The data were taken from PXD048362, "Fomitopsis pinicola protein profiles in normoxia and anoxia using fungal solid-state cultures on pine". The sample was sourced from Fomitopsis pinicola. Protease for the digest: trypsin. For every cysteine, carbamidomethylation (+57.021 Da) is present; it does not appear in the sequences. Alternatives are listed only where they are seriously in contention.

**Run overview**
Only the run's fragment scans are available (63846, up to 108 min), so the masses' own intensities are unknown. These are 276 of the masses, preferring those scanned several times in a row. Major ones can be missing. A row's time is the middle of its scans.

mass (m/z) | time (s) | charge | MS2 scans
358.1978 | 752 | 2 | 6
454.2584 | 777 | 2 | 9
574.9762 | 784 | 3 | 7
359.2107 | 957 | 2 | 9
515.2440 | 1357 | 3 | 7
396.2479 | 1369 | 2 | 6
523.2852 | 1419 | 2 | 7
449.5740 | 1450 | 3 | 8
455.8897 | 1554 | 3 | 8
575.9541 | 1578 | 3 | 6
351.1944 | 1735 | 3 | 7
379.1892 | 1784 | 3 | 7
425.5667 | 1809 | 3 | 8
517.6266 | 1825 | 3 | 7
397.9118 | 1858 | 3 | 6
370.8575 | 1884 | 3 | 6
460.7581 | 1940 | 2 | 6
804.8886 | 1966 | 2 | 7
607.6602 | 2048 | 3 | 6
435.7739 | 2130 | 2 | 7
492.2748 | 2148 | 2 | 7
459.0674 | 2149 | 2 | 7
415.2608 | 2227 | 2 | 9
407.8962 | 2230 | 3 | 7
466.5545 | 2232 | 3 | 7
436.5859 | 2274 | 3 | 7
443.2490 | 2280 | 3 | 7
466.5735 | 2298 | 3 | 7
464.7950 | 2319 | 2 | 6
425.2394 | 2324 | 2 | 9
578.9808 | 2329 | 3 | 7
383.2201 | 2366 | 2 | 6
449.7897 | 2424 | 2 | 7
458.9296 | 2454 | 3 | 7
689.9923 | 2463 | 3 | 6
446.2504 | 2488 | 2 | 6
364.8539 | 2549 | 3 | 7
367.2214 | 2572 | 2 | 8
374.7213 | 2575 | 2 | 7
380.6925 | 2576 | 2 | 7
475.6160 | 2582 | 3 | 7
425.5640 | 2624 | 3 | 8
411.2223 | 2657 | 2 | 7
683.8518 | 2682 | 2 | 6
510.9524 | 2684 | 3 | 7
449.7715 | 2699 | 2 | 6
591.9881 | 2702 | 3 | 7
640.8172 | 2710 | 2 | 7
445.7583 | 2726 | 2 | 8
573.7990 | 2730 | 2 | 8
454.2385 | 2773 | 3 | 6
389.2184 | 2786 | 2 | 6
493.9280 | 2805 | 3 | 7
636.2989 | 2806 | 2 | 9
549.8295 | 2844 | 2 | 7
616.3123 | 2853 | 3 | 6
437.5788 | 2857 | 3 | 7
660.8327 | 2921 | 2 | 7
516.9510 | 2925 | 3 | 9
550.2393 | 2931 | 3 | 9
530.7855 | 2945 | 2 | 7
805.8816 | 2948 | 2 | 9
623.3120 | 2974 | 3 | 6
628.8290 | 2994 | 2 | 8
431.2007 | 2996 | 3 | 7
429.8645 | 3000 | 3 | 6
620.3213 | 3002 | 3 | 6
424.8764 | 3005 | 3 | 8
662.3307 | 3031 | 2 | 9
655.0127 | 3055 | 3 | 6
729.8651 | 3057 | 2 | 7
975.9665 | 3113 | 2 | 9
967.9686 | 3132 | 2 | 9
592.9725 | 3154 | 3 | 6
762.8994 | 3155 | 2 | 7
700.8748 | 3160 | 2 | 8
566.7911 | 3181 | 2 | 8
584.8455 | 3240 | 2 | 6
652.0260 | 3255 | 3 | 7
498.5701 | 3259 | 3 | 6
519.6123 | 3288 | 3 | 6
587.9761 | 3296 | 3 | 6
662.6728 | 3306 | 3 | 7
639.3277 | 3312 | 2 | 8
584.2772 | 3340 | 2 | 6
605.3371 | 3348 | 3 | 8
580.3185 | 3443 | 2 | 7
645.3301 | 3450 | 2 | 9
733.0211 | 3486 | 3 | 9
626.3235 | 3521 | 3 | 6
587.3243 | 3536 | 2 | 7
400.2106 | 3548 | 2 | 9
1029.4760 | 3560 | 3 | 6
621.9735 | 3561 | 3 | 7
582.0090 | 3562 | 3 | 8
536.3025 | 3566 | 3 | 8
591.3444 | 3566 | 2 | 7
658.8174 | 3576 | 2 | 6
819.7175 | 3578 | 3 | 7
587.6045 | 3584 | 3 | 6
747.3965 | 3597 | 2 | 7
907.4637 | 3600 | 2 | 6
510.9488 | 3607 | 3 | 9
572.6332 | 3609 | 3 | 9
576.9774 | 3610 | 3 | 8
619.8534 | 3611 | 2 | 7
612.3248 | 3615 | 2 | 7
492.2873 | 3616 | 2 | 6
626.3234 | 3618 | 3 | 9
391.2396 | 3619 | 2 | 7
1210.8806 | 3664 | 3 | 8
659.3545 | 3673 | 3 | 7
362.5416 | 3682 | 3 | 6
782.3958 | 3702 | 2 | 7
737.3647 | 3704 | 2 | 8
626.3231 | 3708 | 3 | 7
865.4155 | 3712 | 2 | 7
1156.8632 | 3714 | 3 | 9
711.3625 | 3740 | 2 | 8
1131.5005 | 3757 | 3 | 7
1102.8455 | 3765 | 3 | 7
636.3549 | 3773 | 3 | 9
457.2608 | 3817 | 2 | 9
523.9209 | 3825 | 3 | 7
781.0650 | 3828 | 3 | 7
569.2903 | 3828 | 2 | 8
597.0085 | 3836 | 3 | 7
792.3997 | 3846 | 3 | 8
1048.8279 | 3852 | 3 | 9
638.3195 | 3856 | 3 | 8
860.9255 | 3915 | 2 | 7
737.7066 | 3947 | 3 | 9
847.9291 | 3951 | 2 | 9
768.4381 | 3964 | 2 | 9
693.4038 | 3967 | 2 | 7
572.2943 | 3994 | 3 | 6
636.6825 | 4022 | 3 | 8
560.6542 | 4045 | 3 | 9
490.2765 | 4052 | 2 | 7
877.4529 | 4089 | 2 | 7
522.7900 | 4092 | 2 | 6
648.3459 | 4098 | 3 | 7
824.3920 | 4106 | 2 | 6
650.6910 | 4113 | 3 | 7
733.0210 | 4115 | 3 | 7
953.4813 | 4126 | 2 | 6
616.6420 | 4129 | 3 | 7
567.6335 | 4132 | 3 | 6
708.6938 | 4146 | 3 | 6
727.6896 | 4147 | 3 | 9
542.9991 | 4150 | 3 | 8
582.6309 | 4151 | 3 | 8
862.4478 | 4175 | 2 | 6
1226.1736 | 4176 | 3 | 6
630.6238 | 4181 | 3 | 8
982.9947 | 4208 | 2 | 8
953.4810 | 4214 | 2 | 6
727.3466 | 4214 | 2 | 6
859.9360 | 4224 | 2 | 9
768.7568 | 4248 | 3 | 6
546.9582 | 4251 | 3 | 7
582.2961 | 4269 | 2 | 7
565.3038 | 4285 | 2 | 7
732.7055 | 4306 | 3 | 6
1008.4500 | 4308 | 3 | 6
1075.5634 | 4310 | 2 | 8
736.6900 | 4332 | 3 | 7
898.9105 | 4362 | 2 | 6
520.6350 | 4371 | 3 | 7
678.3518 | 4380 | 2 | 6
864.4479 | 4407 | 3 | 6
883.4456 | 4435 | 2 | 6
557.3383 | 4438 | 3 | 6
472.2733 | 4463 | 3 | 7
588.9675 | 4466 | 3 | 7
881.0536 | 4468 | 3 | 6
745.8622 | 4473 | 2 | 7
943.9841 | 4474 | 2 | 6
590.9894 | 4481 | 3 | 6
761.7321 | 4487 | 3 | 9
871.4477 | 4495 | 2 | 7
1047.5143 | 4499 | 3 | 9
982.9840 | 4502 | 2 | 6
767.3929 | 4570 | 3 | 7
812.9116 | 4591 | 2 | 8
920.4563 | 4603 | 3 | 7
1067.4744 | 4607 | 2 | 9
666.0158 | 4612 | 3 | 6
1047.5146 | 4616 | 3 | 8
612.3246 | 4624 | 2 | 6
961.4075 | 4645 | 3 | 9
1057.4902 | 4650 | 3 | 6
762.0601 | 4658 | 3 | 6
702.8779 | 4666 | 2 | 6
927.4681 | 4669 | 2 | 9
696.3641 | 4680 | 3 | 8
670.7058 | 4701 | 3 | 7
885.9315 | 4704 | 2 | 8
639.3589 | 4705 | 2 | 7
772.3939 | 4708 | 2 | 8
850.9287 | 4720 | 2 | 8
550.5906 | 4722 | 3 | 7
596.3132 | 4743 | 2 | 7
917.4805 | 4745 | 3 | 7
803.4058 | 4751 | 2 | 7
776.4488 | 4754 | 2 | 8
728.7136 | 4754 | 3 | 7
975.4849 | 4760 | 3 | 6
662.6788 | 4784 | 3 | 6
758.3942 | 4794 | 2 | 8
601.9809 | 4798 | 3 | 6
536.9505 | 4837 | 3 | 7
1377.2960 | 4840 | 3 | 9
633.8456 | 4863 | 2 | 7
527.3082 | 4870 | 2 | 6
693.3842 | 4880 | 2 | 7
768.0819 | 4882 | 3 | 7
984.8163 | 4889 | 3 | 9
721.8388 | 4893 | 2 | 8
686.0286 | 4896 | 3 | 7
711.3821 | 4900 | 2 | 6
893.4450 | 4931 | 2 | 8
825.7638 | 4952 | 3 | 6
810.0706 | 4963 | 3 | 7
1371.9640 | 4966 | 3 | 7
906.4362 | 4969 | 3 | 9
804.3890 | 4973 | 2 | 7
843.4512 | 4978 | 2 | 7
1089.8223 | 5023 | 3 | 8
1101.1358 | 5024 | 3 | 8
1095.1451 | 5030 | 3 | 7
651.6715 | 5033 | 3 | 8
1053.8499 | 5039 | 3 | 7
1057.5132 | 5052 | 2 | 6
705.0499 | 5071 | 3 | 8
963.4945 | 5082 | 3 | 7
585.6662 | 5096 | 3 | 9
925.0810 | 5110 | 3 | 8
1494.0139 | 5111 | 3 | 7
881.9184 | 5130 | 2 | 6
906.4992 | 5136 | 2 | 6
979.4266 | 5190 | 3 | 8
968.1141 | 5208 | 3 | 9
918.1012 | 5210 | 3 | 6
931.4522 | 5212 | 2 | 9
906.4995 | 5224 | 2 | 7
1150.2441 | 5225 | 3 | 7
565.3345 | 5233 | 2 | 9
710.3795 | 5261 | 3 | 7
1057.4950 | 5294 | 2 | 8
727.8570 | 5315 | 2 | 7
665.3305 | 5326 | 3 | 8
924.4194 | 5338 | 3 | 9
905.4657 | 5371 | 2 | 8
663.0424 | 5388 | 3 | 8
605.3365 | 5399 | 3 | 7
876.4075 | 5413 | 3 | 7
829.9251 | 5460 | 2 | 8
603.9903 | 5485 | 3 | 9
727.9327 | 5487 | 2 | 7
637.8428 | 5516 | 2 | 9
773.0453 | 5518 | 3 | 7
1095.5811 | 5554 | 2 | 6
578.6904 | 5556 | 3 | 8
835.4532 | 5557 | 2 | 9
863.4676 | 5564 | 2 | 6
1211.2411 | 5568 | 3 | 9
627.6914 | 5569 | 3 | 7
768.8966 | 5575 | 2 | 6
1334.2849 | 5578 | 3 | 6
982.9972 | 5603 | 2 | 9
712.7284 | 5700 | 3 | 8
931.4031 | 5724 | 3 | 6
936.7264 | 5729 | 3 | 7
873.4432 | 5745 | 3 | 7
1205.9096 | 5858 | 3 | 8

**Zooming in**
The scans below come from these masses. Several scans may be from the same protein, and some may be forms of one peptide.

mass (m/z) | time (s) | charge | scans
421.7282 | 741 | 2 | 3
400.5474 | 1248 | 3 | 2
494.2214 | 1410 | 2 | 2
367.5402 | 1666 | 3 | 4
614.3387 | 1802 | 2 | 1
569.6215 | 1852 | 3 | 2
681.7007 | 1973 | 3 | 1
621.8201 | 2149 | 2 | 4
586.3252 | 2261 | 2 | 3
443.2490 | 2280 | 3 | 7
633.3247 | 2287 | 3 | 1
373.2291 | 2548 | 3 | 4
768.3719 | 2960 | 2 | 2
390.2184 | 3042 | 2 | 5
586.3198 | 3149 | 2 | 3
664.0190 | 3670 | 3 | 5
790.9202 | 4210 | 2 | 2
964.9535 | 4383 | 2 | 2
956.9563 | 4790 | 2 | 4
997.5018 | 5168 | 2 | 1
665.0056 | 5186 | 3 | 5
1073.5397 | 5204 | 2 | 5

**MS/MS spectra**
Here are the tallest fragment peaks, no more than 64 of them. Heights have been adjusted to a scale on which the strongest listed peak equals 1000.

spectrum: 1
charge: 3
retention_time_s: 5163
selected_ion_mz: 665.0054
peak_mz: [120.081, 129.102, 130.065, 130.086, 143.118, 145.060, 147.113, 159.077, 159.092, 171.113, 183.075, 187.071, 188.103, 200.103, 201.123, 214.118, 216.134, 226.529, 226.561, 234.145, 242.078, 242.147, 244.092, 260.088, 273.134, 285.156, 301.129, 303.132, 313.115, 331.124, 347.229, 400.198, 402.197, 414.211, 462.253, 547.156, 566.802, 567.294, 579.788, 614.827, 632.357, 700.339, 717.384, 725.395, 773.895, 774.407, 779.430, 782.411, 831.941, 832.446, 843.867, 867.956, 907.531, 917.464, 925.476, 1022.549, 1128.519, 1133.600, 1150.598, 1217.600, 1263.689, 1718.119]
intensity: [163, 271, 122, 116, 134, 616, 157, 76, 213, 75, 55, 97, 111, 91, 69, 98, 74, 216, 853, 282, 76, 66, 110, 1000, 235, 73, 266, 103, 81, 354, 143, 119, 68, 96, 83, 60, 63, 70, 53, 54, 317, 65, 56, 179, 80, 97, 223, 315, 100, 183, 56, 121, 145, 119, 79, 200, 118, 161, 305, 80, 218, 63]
Identified fragments:
y1	147.11
y2	234.15
y3	347.23
y4	462.25
y6	632.36
y7	779.43
y8	907.53
y9	1022.55
y10	1150.60
y11	1263.69
y12²⁺	725.40
y13²⁺	782.41
y14²⁺	831.94
b2	145.06
b3	260.09
b4	331.12
y1-H2O	129.10
y1-NH3	130.09
y2-H2O	216.13
y10-H2O²⁺	566.80
y10-NH3²⁺	567.29
y13-NH3²⁺	773.90
b3-H2O	242.08
b4-H2O	313.12
a4	303.13
internal-AV-CO	143.12
internal-DA-CO	159.08
internal-AV	171.11
internal-DA	187.07
internal-LS	201.12
internal-VN	214.12
internal-QD	244.09
internal-NW-CO	273.13
internal-AVN	285.16
internal-NW	301.13
internal-VNW	400.20
internal-NWL	414.21
F immonium	120.08
W immonium	159.09
y14²⁺ 13C	832.45
Plausible peptides: {"SGDAVNWLQDKFGLDLSK": "secure, 99%"}
From: fumarate reductase (NADH) (FOMPIDRAFT_1025451, S8FCR1, Fomitopsis schrenkii)

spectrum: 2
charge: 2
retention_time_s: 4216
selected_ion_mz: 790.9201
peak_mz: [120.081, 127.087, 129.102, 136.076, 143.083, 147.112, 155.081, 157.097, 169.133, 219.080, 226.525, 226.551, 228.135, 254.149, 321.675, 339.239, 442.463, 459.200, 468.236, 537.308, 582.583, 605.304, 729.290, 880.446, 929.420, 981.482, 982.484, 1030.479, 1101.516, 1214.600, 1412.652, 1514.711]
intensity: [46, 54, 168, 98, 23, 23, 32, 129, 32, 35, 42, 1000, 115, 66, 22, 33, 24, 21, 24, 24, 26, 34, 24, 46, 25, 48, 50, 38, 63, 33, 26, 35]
Identified fragments:
y1	147.11
y10	1030.48
y11	1101.52
y12	1214.60
b2	155.08
b3	254.15
y1-H2O	129.10
a2	127.09
F immonium	120.08
Y immonium	136.08
Plausible peptides: {"GPVILATGGYAADFTK": "probable, 90%"}
From: fumarate reductase (NADH) (FOMPIDRAFT_1025451, S8FCR1, Fomitopsis schrenkii)

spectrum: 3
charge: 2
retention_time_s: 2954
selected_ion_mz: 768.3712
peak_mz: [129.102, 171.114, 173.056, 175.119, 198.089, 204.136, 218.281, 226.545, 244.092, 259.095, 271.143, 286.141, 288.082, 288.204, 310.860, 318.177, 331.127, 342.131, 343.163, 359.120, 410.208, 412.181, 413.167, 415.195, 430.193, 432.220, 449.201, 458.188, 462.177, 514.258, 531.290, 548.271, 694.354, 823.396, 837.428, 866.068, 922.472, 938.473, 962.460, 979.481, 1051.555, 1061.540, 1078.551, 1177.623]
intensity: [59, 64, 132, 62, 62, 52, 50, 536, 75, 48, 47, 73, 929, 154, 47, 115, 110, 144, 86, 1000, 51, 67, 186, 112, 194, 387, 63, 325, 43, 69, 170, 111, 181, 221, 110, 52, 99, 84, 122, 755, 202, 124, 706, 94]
Identified fragments:
y2	204.14
y3	318.18
y4	432.22
y5	531.29
y6	694.35
y7	823.40
y8	922.47
y9	979.48
y10	1078.55
y11	1177.62
b2	173.06
b3	288.08
b4	359.12
b5	458.19
y1-H2O	129.10
y4-NH3	415.20
y5-NH3	514.26
y9-NH3	962.46
a4	331.13
a5	430.19
internal-AV	171.11
internal-GDA	244.09
internal-DAV	286.14
internal-GDAV	343.16
internal-GVEY	449.20
Plausible peptides: {"DGDAVVGVEYVNNGK": "secure, 99%"}
From: fumarate reductase (NADH) (FOMPIDRAFT_1025451, S8FCR1, Fomitopsis schrenkii)

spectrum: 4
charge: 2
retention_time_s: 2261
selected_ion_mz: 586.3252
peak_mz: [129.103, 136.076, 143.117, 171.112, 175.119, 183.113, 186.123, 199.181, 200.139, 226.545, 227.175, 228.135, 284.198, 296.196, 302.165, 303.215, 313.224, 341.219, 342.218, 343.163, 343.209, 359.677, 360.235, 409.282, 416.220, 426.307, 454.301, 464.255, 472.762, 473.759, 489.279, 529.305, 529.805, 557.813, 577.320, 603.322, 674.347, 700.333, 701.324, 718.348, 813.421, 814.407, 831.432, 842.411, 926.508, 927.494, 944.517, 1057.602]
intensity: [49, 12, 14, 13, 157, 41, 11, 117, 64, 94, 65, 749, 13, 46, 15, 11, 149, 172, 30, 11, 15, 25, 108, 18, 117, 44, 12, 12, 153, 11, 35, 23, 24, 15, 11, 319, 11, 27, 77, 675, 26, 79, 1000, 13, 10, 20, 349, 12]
Identified fragments:
y1	175.12
y2	303.22
y3	360.24
y4	489.28
y5	603.32
y5²⁺	302.17
y6	718.35
y6²⁺	359.68
y7	831.43
y7²⁺	416.22
y8	944.52
y8²⁺	472.76
y9	1057.60
y9²⁺	529.31
y10²⁺	557.81
b3	228.14
b4	341.22
b5	454.30
y3-NH3	343.21
y6-H2O	700.33
y6-NH3	701.32
y7-H2O	813.42
y7-NH3	814.41
y8-H2O	926.51
y8-NH3	927.49
a3	200.14
a4	313.22
a5	426.31
prec-H2O²⁺	577.32
internal-GL-CO	143.12
internal-GL	171.11
internal-GK	186.12
internal-LL-CO	199.18
internal-LL	227.18
internal-GLL	284.20
internal-LDN	343.16
y9²⁺ 13C	529.81
Plausible peptides: {"GGLLLDNEGKR": "secure, 99%"}
From: fumarate reductase (NADH) (FOMPIDRAFT_1025451, S8FCR1, Fomitopsis schrenkii)

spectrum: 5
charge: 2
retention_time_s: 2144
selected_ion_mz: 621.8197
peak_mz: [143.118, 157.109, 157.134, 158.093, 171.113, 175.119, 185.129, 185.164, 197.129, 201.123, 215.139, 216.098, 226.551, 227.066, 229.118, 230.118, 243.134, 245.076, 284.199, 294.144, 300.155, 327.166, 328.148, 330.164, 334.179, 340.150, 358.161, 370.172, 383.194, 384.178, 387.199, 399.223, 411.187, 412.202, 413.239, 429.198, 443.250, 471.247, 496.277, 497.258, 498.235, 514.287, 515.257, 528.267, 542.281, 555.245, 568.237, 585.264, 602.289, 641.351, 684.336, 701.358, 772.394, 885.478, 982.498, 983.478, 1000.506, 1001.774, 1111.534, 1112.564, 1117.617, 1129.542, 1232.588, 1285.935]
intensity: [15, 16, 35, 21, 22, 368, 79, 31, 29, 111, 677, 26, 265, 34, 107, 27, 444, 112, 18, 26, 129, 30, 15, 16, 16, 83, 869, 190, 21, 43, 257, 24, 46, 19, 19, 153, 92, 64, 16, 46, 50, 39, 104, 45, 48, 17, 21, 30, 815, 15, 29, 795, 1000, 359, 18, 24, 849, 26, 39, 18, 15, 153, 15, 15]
Identified fragments:
y1	175.12
y3	387.20
y4	515.26
y5	602.29
y6	701.36
y7	772.39
y8	885.48
y9	1000.51
y10	1129.54
b2	243.13
b3	358.16
b4	471.25
b5	542.28
b6	641.35
y1-H2O	157.11
y1-NH3	158.09
y3-NH3	370.17
y4-NH3	498.24
y5-NH3	585.26
y6-NH3	684.34
y9-H2O	982.50
y9-NH3	983.48
y10-H2O	1111.53
b3-H2O	340.15
a2	215.14
a3	330.16
a4	443.25
a5	514.29
internal-AV-CO	143.12
internal-LA-CO	157.13
internal-AV	171.11
internal-LA	185.13
internal-DL-CO	201.12
internal-SQ	216.10
internal-ED-H2O	227.07
internal-DL	229.12
internal-ED	245.08
internal-LAV	284.20
internal-DLA	300.16
internal-DLAV	399.22
internal-EDLA	429.20
internal-DL 13C	230.12
Plausible peptides: {"LEDLAVSQPDR": "secure, 99%"}
From: fumarate reductase (NADH) (FOMPIDRAFT_1025451, S8FCR1, Fomitopsis schrenkii)

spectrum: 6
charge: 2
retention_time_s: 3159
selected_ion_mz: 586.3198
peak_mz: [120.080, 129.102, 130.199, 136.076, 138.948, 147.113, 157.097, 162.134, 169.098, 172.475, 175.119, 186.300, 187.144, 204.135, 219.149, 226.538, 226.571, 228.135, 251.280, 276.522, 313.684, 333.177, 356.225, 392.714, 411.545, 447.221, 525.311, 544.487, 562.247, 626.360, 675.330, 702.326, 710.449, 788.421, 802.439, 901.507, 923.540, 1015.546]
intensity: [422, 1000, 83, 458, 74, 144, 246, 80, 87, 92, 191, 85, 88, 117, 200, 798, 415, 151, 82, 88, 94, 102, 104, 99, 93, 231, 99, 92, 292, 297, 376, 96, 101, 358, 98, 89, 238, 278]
Identified fragments:
y1	147.11
y2	204.14
y3	333.18
y4	447.22
y5	562.25
y6	675.33
y7	788.42
y8	901.51
y10	1015.55
b2	157.10
a2	129.10
internal-GGL	228.14
Plausible peptides: {"GVGGLLLDNEGK": "secure, 99%"}
From: fumarate reductase (NADH) (FOMPIDRAFT_1025451, S8FCR1, Fomitopsis schrenkii)

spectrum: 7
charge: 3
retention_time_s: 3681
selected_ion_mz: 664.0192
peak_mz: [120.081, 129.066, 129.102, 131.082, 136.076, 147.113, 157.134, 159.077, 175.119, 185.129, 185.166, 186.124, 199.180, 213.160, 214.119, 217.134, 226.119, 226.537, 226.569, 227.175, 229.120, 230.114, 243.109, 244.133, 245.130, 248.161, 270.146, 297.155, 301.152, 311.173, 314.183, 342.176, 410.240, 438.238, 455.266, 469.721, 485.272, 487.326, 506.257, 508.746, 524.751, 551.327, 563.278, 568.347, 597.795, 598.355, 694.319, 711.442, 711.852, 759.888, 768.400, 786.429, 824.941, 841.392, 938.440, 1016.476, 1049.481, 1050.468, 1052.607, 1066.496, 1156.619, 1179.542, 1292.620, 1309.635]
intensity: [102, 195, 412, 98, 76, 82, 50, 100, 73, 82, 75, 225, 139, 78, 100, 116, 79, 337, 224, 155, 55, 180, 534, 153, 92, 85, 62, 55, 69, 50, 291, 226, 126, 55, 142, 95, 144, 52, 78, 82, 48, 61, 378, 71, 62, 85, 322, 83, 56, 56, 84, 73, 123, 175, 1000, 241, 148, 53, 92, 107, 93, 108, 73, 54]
Identified fragments:
y1	147.11
y2	248.16
y5	506.26
y6	563.28
y7	694.32
y8	841.39
y9	938.44
y9²⁺	469.72
y10	1066.50
y11²⁺	597.80
y12	1309.64
y13²⁺	711.85
y14²⁺	768.40
y15²⁺	824.94
b2	129.07
b3	243.11
b4	342.18
b5	455.27
b6	568.35
b10	1052.61
y1-H2O	129.10
y10-NH3	1049.48
y10-H2O²⁺	524.75
y14-NH3²⁺	759.89
b5-NH3	438.24
b6-NH3	551.33
a4	314.18
internal-VL-CO	185.17
internal-NV-CO	186.12
internal-LL-CO	199.18
internal-VL	213.16
internal-NV	214.12
internal-PF-CO	217.13
internal-QP	226.12
internal-LL	227.18
internal-LD	229.12
internal-PF	245.13
internal-LDKQ	485.27
F immonium	120.08
Plausible peptides: {"GANVLLLDKQPFMGGNSTK": "secure, 99%"}
From: fumarate reductase (NADH) (FOMPIDRAFT_1025451, S8FCR1, Fomitopsis schrenkii)

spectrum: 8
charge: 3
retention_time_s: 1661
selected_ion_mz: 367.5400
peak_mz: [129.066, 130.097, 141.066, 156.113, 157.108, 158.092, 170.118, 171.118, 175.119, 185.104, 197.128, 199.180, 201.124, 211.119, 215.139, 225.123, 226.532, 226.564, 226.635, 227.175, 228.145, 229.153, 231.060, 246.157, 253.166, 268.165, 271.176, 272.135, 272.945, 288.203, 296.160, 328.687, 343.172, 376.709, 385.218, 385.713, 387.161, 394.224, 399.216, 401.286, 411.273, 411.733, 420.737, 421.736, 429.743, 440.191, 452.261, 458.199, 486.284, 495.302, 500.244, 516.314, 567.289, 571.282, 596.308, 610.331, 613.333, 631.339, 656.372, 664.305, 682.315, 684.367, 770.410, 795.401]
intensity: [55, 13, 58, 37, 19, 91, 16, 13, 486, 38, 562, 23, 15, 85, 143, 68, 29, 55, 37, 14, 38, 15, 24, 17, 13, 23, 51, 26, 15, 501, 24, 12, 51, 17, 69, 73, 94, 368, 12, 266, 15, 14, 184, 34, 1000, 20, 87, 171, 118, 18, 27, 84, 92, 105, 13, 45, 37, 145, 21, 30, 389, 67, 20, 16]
Identified fragments:
y1	175.12
y2	288.20
y3	401.29
y4	516.31
y5	631.34
y6²⁺	394.22
y7²⁺	429.74
y8²⁺	486.28
y1-H2O	157.11
y1-NH3	158.09
y2-NH3	271.18
y5-H2O	613.33
y6-NH3	770.41
y6-H2O²⁺	385.22
y6-NH3²⁺	385.71
y7-H2O²⁺	420.74
b2-H2O	225.12
b3-H2O	296.16
b4-H2O	452.26
b4-H2O²⁺	226.64
b5-H2O	567.29
b6-H2O	682.32
b7-H2O	795.40
a2	215.14
internal-LI-CO	199.18
internal-LI	227.18
internal-AR	228.15
internal-DD	231.06
internal-RD	272.14
internal-ARD	343.17
internal-RDD	387.16
internal-ARDD	458.20
internal-RDDL	500.24
Plausible peptides: {"ELARDDLIR": "secure, 99%"}
From: fumarate reductase (NADH) (FOMPIDRAFT_1025451, S8FCR1, Fomitopsis schrenkii)

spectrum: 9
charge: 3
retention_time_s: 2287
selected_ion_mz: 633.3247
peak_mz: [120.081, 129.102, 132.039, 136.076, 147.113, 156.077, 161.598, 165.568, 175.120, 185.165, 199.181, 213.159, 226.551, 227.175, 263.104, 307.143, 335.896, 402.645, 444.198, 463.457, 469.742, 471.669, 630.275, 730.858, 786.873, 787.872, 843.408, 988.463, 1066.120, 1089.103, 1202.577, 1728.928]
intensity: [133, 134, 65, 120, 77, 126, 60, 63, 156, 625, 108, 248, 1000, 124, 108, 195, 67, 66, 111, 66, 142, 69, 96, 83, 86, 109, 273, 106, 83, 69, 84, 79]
Identified fragments:
y1	147.11
y2	307.14
y3	444.20
y4	630.28
y9	1202.58
y13²⁺	786.87
y14²⁺	843.41
b2	213.16
y1-H2O	129.10
a2	185.17
Plausible peptides: {"LVLNGQASKDIEWHCK": "probable, 90%"}
From: fumarate reductase (NADH) (FOMPIDRAFT_1025451, S8FCR1, Fomitopsis schrenkii)

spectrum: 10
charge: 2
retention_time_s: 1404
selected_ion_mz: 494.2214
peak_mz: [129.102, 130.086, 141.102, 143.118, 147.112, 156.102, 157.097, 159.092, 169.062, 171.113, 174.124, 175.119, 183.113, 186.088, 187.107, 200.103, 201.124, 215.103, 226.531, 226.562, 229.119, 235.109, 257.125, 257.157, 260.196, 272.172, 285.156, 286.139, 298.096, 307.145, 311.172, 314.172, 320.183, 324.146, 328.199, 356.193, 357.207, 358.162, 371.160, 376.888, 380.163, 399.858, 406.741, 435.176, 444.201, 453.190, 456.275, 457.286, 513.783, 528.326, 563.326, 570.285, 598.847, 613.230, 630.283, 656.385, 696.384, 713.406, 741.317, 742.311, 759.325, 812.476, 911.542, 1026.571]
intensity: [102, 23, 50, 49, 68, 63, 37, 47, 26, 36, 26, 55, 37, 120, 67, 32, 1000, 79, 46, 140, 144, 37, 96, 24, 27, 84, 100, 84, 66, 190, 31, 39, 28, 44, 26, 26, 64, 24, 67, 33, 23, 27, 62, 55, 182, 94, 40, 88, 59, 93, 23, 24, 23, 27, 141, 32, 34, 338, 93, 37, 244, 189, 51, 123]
Compared with scan 9, the neutral mass is about 910.52 Da lighter. Recurring here: scan 9's y1, y2, y3 and y4.
Identified fragments:
y1	147.11
y2	307.15
y3	444.20
y4	630.28
y5	759.33
y5²⁺	380.16
b2	229.12
b3	358.16
y1-H2O	129.10
y1-NH3	130.09
y5-H2O	741.32
y5-NH3	742.31
y5-H2O²⁺	371.16
a2	201.12
internal-HC	298.10
internal-WH	324.15
internal-EWH-H2O	435.18
internal-EWH	453.19
W immonium	159.09
Plausible peptides: {"DIEWHCK": "secure, 99%"}
From: fumarate reductase (NADH) (FOMPIDRAFT_1025451, S8FCR1, Fomitopsis schrenkii)
Likely co-fragmented peptide: VGQAVDVVGQAGKPR (3+), giving b2 157.10, y1 175.12, y2 272.17, b3 285.16, b4 356.19, y4 457.29, y5 528.33, b6 570.29, y6 656.39, y7 713.41, y8 812.48, y9 911.54, y10 1026.57

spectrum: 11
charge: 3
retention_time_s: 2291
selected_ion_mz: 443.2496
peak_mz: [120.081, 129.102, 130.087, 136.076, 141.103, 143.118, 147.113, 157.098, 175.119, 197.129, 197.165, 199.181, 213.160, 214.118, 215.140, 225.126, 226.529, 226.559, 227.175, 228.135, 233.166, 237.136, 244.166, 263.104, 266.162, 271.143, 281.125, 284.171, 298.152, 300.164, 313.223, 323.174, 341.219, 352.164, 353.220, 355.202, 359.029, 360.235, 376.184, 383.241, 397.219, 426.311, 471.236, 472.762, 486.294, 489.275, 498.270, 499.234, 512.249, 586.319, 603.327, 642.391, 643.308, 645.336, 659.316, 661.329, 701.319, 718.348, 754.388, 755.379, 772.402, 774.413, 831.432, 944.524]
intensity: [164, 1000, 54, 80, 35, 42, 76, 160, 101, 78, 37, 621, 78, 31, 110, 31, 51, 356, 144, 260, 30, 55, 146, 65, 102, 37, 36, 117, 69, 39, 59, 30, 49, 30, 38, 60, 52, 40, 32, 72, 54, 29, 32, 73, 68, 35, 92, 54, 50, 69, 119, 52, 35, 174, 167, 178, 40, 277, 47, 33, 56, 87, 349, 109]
Relative to scan 4, this peptide measures about 156.09 Da heavier. Shared peaks include scan 4's y1, y3, y4, y5, y6, y7, y8 and y8²⁺.
Identified fragments:
y1	175.12
y3	360.24
y4	489.28
y5	603.33
y6	718.35
y7	831.43
y8	944.52
y8²⁺	472.76
y11²⁺	586.32
b2	157.10
b3	214.12
b4	271.14
y6-NH3	701.32
a2	129.10
internal-GGL	228.14
internal-GGLL	341.22
Plausible peptides: {"GVGGLLLDNEGKR": "secure, 99%"}
From: fumarate reductase (NADH) (FOMPIDRAFT_1025451, S8FCR1, Fomitopsis schrenkii)

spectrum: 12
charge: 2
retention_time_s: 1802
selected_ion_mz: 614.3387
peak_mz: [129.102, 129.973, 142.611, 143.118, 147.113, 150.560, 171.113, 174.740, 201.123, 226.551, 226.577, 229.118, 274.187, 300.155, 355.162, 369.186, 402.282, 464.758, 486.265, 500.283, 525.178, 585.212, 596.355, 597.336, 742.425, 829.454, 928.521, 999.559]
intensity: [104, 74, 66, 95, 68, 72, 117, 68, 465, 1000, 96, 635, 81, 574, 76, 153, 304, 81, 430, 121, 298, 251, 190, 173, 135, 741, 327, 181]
Identified fragments:
y1	147.11
y3	402.28
y6	742.43
y7	829.45
y8	928.52
y9	999.56
y9²⁺	500.28
b2	229.12
b3	300.16
y1-H2O	129.10
y5-H2O	596.36
y5-NH3	597.34
a2	201.12
internal-AV-CO	143.12
internal-AV	171.11
internal-PDR	369.19
Plausible peptides: {"DLAVSQPDRVK": "secure, 99%"}
From: fumarate reductase (NADH) (FOMPIDRAFT_1025451, S8FCR1, Fomitopsis schrenkii)

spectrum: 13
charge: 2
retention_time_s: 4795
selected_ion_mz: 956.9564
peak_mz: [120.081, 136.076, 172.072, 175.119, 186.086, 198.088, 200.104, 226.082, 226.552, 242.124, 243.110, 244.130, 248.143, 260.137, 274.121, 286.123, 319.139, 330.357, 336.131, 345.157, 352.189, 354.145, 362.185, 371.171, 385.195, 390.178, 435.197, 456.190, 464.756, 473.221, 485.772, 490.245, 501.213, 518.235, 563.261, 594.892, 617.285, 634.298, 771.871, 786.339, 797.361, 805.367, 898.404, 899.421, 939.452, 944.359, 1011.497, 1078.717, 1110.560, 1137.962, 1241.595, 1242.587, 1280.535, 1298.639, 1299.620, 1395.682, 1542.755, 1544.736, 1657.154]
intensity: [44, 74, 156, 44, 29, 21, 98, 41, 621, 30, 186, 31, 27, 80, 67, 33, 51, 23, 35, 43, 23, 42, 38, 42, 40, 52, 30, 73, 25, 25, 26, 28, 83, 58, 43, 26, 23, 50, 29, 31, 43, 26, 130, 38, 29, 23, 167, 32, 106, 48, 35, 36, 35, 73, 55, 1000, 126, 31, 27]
Identified fragments:
y1	175.12
y3	435.20
y4	563.26
y5	634.30
y6	797.36
y7	898.40
y8	1011.50
y9	1110.56
y10	1241.60
y11	1298.64
y12	1395.68
y13	1542.76
y13²⁺	771.87
b2	172.07
b3	243.11
b4	371.17
b5	518.24
b3-NH3	226.08
b4-NH3	354.15
b5-NH3	501.21
b8-NH3	786.34
a5	490.25
internal-NA	186.09
internal-AQ	200.10
internal-PGM	286.12
F immonium	120.08
Y immonium	136.08
y10 13C	1242.59
Plausible peptides: {"GNAQFPGMVITYAQMER": "secure, 99%"}
From: fumarate reductase (NADH) (FOMPIDRAFT_1025451, S8FCR1, Fomitopsis schrenkii)

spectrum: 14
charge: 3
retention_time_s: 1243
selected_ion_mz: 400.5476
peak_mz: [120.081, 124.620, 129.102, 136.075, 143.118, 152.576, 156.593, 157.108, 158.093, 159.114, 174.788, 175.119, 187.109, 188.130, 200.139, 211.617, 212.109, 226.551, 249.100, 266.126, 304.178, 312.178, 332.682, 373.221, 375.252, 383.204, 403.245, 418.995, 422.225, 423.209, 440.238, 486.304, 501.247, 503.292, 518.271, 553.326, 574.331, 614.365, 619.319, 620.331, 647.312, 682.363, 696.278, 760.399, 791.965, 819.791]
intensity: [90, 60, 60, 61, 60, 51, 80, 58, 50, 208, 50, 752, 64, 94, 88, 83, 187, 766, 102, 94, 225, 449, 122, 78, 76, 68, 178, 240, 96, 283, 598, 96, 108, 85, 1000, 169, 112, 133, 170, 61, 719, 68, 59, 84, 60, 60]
Identified fragments:
y1	175.12
y2	312.18
y2²⁺	156.59
y3	440.24
y4	553.33
y5	682.36
b2	304.18
b3	403.25
b4	518.27
b5	647.31
b6	760.40
y1-H2O	157.11
y1-NH3	158.09
y3-H2O	422.23
y3-NH3	423.21
y3-NH3²⁺	212.11
y5-H2O²⁺	332.68
b4-NH3	501.25
a3	375.25
a5	619.32
internal-QH	266.13
F immonium	120.08
Plausible peptides: {"RFVDELQHR": "secure, 99%"}
From: fumarate reductase (NADH) (FOMPIDRAFT_1025451, S8FCR1, Fomitopsis schrenkii)

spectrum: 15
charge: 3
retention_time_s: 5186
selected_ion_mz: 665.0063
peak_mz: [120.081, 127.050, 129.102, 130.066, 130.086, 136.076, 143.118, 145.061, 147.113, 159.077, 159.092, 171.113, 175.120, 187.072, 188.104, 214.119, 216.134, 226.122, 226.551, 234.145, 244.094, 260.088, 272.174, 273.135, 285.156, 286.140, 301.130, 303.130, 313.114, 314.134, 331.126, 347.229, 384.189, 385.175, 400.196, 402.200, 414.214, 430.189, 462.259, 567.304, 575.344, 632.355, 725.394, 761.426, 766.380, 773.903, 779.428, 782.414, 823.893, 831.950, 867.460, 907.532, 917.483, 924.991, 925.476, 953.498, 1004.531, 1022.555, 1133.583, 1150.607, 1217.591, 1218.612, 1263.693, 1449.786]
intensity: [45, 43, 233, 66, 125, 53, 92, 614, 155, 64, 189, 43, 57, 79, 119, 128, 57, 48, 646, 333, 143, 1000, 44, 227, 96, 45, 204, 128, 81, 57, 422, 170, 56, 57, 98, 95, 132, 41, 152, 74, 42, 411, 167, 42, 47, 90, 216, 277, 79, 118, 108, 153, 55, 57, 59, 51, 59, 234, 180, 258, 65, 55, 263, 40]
The same precursor as scan 1 and at about the same time. The peaks in common include scan 1's y7, y8, y9, y10, y11, y12²⁺, y13²⁺ and y14²⁺.
Identified fragments:
y1	147.11
y2	234.15
y3	347.23
y4	462.26
y5	575.34
y6	632.36
y7	779.43
y8	907.53
y9	1022.56
y10	1150.61
y11	1263.69
y12	1449.79
y12²⁺	725.39
y13²⁺	782.41
y14²⁺	831.95
y15²⁺	867.46
y16²⁺	924.99
y17²⁺	953.50
b2	145.06
b3	260.09
b4	331.13
b5	430.19
b14²⁺	766.38
b15²⁺	823.89
y1-H2O	129.10
y1-NH3	130.09
y2-H2O	216.13
y7-H2O	761.43
y9-H2O	1004.53
y10-NH3	1133.58
y10-NH3²⁺	567.30
y13-NH3²⁺	773.90
b2-H2O	127.05
b4-H2O	313.11
a4	303.13
a5	402.20
internal-AV-CO	143.12
internal-DA-CO	159.08
internal-AV	171.11
internal-DA	187.07
internal-VN	214.12
internal-QD	244.09
internal-NW-CO	273.14
internal-AVN	285.16
internal-DAV	286.14
internal-NW	301.13
internal-VNW	400.20
internal-NWL	414.21
F immonium	120.08
W immonium	159.09
Plausible peptides: {"SGDAVNWLQDKFGLDLSK": "secure, 99%"}
From: fumarate reductase (NADH) (FOMPIDRAFT_1025451, S8FCR1, Fomitopsis schrenkii)

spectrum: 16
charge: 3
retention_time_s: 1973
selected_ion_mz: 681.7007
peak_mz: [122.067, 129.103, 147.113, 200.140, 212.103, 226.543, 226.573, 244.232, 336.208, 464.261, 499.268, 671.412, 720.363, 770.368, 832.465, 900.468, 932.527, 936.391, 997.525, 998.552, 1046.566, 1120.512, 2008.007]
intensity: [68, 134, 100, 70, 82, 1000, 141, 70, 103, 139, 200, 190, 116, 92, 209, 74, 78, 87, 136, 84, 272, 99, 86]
Identified fragments:
y1	147.11
y6	671.41
y6²⁺	336.21
y8	900.47
y9	997.53
y9²⁺	499.27
b4	464.26
b8	832.47
b10	1046.57
y1-H2O	129.10
a2	200.14
internal-PN	212.10
Plausible peptides: {"VQVHPTGLVDPNDPQ[Deamidated]AKVK": "favoured, 80%"}
From: fumarate reductase (NADH) (FOMPIDRAFT_1025451, S8FCR1, Fomitopsis schrenkii), if the peptide is right

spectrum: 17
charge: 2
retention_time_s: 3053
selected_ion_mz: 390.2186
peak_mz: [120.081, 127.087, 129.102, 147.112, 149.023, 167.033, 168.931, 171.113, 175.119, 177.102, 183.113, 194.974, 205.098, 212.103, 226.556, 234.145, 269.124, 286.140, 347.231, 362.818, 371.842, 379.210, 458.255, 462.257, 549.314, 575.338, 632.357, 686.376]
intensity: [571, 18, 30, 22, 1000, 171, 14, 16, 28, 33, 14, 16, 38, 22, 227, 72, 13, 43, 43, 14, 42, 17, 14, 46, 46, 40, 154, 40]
Compared with scan 1, this peptide measures about 1213.57 Da lighter. The peaks in common include scan 1's y1, y2, y3, y4 and y6.
Identified fragments:
y1	147.11
y2	234.15
y3	347.23
y4	462.26
y5	575.34
y6	632.36
b2	205.10
y1-H2O	129.10
a2	177.10
internal-GLD	286.14
F immonium	120.08
Plausible peptides: {"FGLDLSK": "secure, 99%"}
From: fumarate reductase (NADH) (FOMPIDRAFT_1025451, S8FCR1, Fomitopsis schrenkii)

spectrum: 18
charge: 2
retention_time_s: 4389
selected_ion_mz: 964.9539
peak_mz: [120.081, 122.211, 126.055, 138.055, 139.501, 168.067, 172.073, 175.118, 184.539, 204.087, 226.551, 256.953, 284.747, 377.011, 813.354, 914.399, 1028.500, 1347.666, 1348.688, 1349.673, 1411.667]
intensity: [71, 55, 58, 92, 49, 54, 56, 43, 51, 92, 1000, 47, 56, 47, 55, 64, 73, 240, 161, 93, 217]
Relative to scan 13, this peptide measures about 15.99 Da heavier. The peaks in common include scan 13's b2 and y1. Shifted by that mass: that scan's y6 to 813.35, y7 to 914.40, y12 to 1411.67.
Identified fragments:
y1	175.12
y6	813.35
y7	914.40
y12	1411.67
b2	172.07
y12-CH4SO	1347.67
F immonium	120.08
Plausible peptides: {"GNAQFPGMVITYAQM[Oxidation]ER": "probable, 90%"}
From: fumarate reductase (NADH) (FOMPIDRAFT_1025451, S8FCR1, Fomitopsis schrenkii)

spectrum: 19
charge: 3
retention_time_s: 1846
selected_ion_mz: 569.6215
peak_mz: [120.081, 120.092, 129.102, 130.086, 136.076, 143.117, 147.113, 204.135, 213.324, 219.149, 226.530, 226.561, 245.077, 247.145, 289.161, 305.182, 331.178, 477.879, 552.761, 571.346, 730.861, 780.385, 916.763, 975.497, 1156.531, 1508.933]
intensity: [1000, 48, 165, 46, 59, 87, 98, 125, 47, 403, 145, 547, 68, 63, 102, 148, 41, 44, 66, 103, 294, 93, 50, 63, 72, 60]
Identified fragments:
y1	147.11
y2	204.14
y3	305.18
y8	975.50
y12²⁺	730.86
y13²⁺	780.39
b2	247.15
y1-H2O	129.10
y1-NH3	130.09
a2	219.15
internal-DE	245.08
F immonium	120.08
Y immonium	136.08
Plausible peptides: {"FVDELQHRDYVTGK": "probable, 90%"}
From: fumarate reductase (NADH) (FOMPIDRAFT_1025451, S8FCR1, Fomitopsis schrenkii)

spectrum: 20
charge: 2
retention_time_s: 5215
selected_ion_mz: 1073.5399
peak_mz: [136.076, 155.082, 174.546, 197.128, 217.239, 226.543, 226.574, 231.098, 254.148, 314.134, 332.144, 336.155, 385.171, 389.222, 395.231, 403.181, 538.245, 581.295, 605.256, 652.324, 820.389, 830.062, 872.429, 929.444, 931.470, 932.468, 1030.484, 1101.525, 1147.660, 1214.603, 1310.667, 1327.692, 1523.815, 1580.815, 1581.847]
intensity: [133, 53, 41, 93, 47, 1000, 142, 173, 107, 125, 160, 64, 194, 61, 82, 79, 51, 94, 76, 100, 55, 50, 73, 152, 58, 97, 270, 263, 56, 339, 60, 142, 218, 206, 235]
Compared with scan 2, the neutral mass is about 565.24 Da heavier. Shared peaks include that scan's y10, y11 and y12.
Identified fragments:
y3	395.23
y5	581.30
y6	652.32
y8	872.43
y9	929.44
y10	1030.48
y11	1101.53
y12	1214.60
y13	1327.69
y15	1523.82
y16	1580.82
b2	231.10
b3	332.14
b4	403.18
b9	932.47
y13-NH3	1310.67
b3-H2O	314.13
b4-H2O	385.17
b6-H2O	605.26
internal-GP	155.08
internal-PV	197.13
internal-GPV	254.15
internal-TAY	336.16
Y immonium	136.08
Plausible peptides: {"TETAYGPVILATGGYAADFTK": "secure, 99%"}
From: fumarate reductase (NADH) (FOMPIDRAFT_1025451, S8FCR1, Fomitopsis schrenkii)

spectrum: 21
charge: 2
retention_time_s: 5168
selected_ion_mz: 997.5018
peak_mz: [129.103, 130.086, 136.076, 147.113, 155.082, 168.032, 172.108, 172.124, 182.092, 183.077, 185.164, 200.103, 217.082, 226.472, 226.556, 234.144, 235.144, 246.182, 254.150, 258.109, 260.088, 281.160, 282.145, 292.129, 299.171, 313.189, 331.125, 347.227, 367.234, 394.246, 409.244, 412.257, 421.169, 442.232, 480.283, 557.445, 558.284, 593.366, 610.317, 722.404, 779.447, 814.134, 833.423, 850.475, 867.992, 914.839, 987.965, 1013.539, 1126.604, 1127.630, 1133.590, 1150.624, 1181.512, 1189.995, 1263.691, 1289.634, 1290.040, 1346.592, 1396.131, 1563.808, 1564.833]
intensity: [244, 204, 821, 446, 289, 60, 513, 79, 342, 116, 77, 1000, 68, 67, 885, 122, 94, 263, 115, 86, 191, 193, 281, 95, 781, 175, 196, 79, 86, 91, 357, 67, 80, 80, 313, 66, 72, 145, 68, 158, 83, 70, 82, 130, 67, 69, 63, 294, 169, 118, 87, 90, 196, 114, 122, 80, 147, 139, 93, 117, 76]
Identified fragments:
y1	147.11
y2	234.14
y3	347.23
y10	1150.62
y11	1263.69
y13	1563.81
b3	260.09
b4	331.13
y1-H2O	129.10
y1-NH3	130.09
y10-NH3	1133.59
Plausible peptides: {"SGDAVNWLQDKFGLDLSK via the M+1 peak": "favoured, 80%"}
From: fumarate reductase (NADH) (FOMPIDRAFT_1025451, S8FCR1, Fomitopsis schrenkii), if the peptide is right

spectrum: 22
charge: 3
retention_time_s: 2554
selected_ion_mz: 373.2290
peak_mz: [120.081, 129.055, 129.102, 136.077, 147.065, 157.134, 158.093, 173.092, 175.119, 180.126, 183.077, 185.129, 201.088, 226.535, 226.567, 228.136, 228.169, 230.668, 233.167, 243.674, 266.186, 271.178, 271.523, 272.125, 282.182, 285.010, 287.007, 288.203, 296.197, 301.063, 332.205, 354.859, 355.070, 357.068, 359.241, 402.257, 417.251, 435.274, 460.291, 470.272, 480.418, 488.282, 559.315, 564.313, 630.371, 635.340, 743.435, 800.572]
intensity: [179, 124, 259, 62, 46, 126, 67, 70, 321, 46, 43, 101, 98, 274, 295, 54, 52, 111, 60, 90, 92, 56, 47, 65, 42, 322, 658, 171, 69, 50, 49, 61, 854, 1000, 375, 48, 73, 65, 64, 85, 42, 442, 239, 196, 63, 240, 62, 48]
Identified fragments:
y1	175.12
y2	288.20
y3	359.24
y3²⁺	180.13
y4	488.28
y5	559.32
y7	743.44
b2	228.17
y1-NH3	158.09
y2-NH3	271.18
y4-H2O	470.27
internal-AAE	272.13
internal-KFLA	460.29
F immonium	120.08
Plausible peptides: {"VKFLAAEALR": "secure, 99%"}
From: fumarate reductase (NADH) (FOMPIDRAFT_1025451, S8FCR1, Fomitopsis schrenkii)

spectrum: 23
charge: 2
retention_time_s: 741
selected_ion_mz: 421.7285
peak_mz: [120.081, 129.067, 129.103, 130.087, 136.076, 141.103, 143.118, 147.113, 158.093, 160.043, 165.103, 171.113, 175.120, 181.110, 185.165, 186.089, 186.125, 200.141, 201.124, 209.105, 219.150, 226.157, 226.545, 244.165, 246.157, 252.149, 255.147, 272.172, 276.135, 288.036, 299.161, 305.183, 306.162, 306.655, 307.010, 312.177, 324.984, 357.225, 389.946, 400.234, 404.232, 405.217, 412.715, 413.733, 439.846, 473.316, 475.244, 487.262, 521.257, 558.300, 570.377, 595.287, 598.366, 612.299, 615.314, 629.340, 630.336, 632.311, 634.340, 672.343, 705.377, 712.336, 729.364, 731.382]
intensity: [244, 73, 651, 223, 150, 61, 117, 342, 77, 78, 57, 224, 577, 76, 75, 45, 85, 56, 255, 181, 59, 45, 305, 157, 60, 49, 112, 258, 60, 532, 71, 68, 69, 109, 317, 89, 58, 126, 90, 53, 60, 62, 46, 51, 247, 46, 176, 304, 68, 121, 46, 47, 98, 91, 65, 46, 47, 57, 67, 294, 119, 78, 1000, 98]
Identified fragments:
y1	175.12
y2	272.17
y3	400.23
y4	487.26
y6	672.34
y7	729.36
b2	171.11
y1-NH3	158.09
y2-NH3	255.15
y5-H2O²⁺	299.16
y7-NH3	712.34
a2	143.12
a3	200.14
Plausible peptides: {"LGGQSQPR": "secure, 99%"}
From: fumarate reductase (NADH) (FOMPIDRAFT_1025451, S8FCR1, Fomitopsis schrenkii)

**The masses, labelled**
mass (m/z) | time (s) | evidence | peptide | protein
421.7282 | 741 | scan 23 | LGGQSQPR | fumarate reductase (NADH) (S8FCR1)
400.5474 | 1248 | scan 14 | RFVDELQHR | fumarate reductase (NADH) (S8FCR1)
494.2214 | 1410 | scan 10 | DIEWHCK | fumarate reductase (NADH) (S8FCR1)
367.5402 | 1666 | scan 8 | ELARDDLIR | fumarate reductase (NADH) (S8FCR1)
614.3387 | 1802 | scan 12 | DLAVSQPDRVK | fumarate reductase (NADH) (S8FCR1)
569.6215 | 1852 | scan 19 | FVDELQHRDYVTGK | fumarate reductase (NADH) (S8FCR1)
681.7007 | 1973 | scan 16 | VQVHPTGLVDPNDPQ[Deamidated]AKVK (uncertain) | fumarate reductase (NADH) (S8FCR1), if the peptide is right
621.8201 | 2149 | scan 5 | LEDLAVSQPDR | fumarate reductase (NADH) (S8FCR1)
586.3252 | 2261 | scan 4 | GGLLLDNEGKR | fumarate reductase (NADH) (S8FCR1)
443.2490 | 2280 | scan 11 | GVGGLLLDNEGKR | fumarate reductase (NADH) (S8FCR1)
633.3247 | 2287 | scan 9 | LVLNGQASKDIEWHCK | fumarate reductase (NADH) (S8FCR1)
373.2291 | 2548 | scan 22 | VKFLAAEALR | fumarate reductase (NADH) (S8FCR1)
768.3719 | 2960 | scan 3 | DGDAVVGVEYVNNGK | fumarate reductase (NADH) (S8FCR1)
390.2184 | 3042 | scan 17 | FGLDLSK | fumarate reductase (NADH) (S8FCR1)
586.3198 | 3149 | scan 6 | GVGGLLLDNEGK | fumarate reductase (NADH) (S8FCR1)
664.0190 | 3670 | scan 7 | GANVLLLDKQPFMGGNSTK | fumarate reductase (NADH) (S8FCR1)
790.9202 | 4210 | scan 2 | GPVILATGGYAADFTK | fumarate reductase (NADH) (S8FCR1)
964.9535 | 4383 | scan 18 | GNAQFPGMVITYAQM[Oxidation]ER | fumarate reductase (NADH) (S8FCR1)
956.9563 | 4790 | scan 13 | GNAQFPGMVITYAQMER | fumarate reductase (NADH) (S8FCR1)
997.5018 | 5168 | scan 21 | SGDAVNWLQDKFGLDLSK via the M+1 peak (uncertain) | fumarate reductase (NADH) (S8FCR1), if the peptide is right
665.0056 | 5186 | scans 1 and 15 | SGDAVNWLQDKFGLDLSK | fumarate reductase (NADH) (S8FCR1)
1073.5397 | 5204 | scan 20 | TETAYGPVILATGGYAADFTK | fumarate reductase (NADH) (S8FCR1)

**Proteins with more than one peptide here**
- Scans 1, 2, 3, 4, 5, 6, 7, 8, 9, 10, 11, 12, 13, 14, 15, 17, 18, 19, 20, 22 and 23: 19 peptides of fumarate reductase (NADH) (FOMPIDRAFT_1025451, S8FCR1, Fomitopsis schrenkii). These scans cover residues 24-42, 77-85, 91-108, 112-119, 123-152, 165-200, 260-296 and 307-322 of its 581 residues. Scans 16 and 21 may belong here too.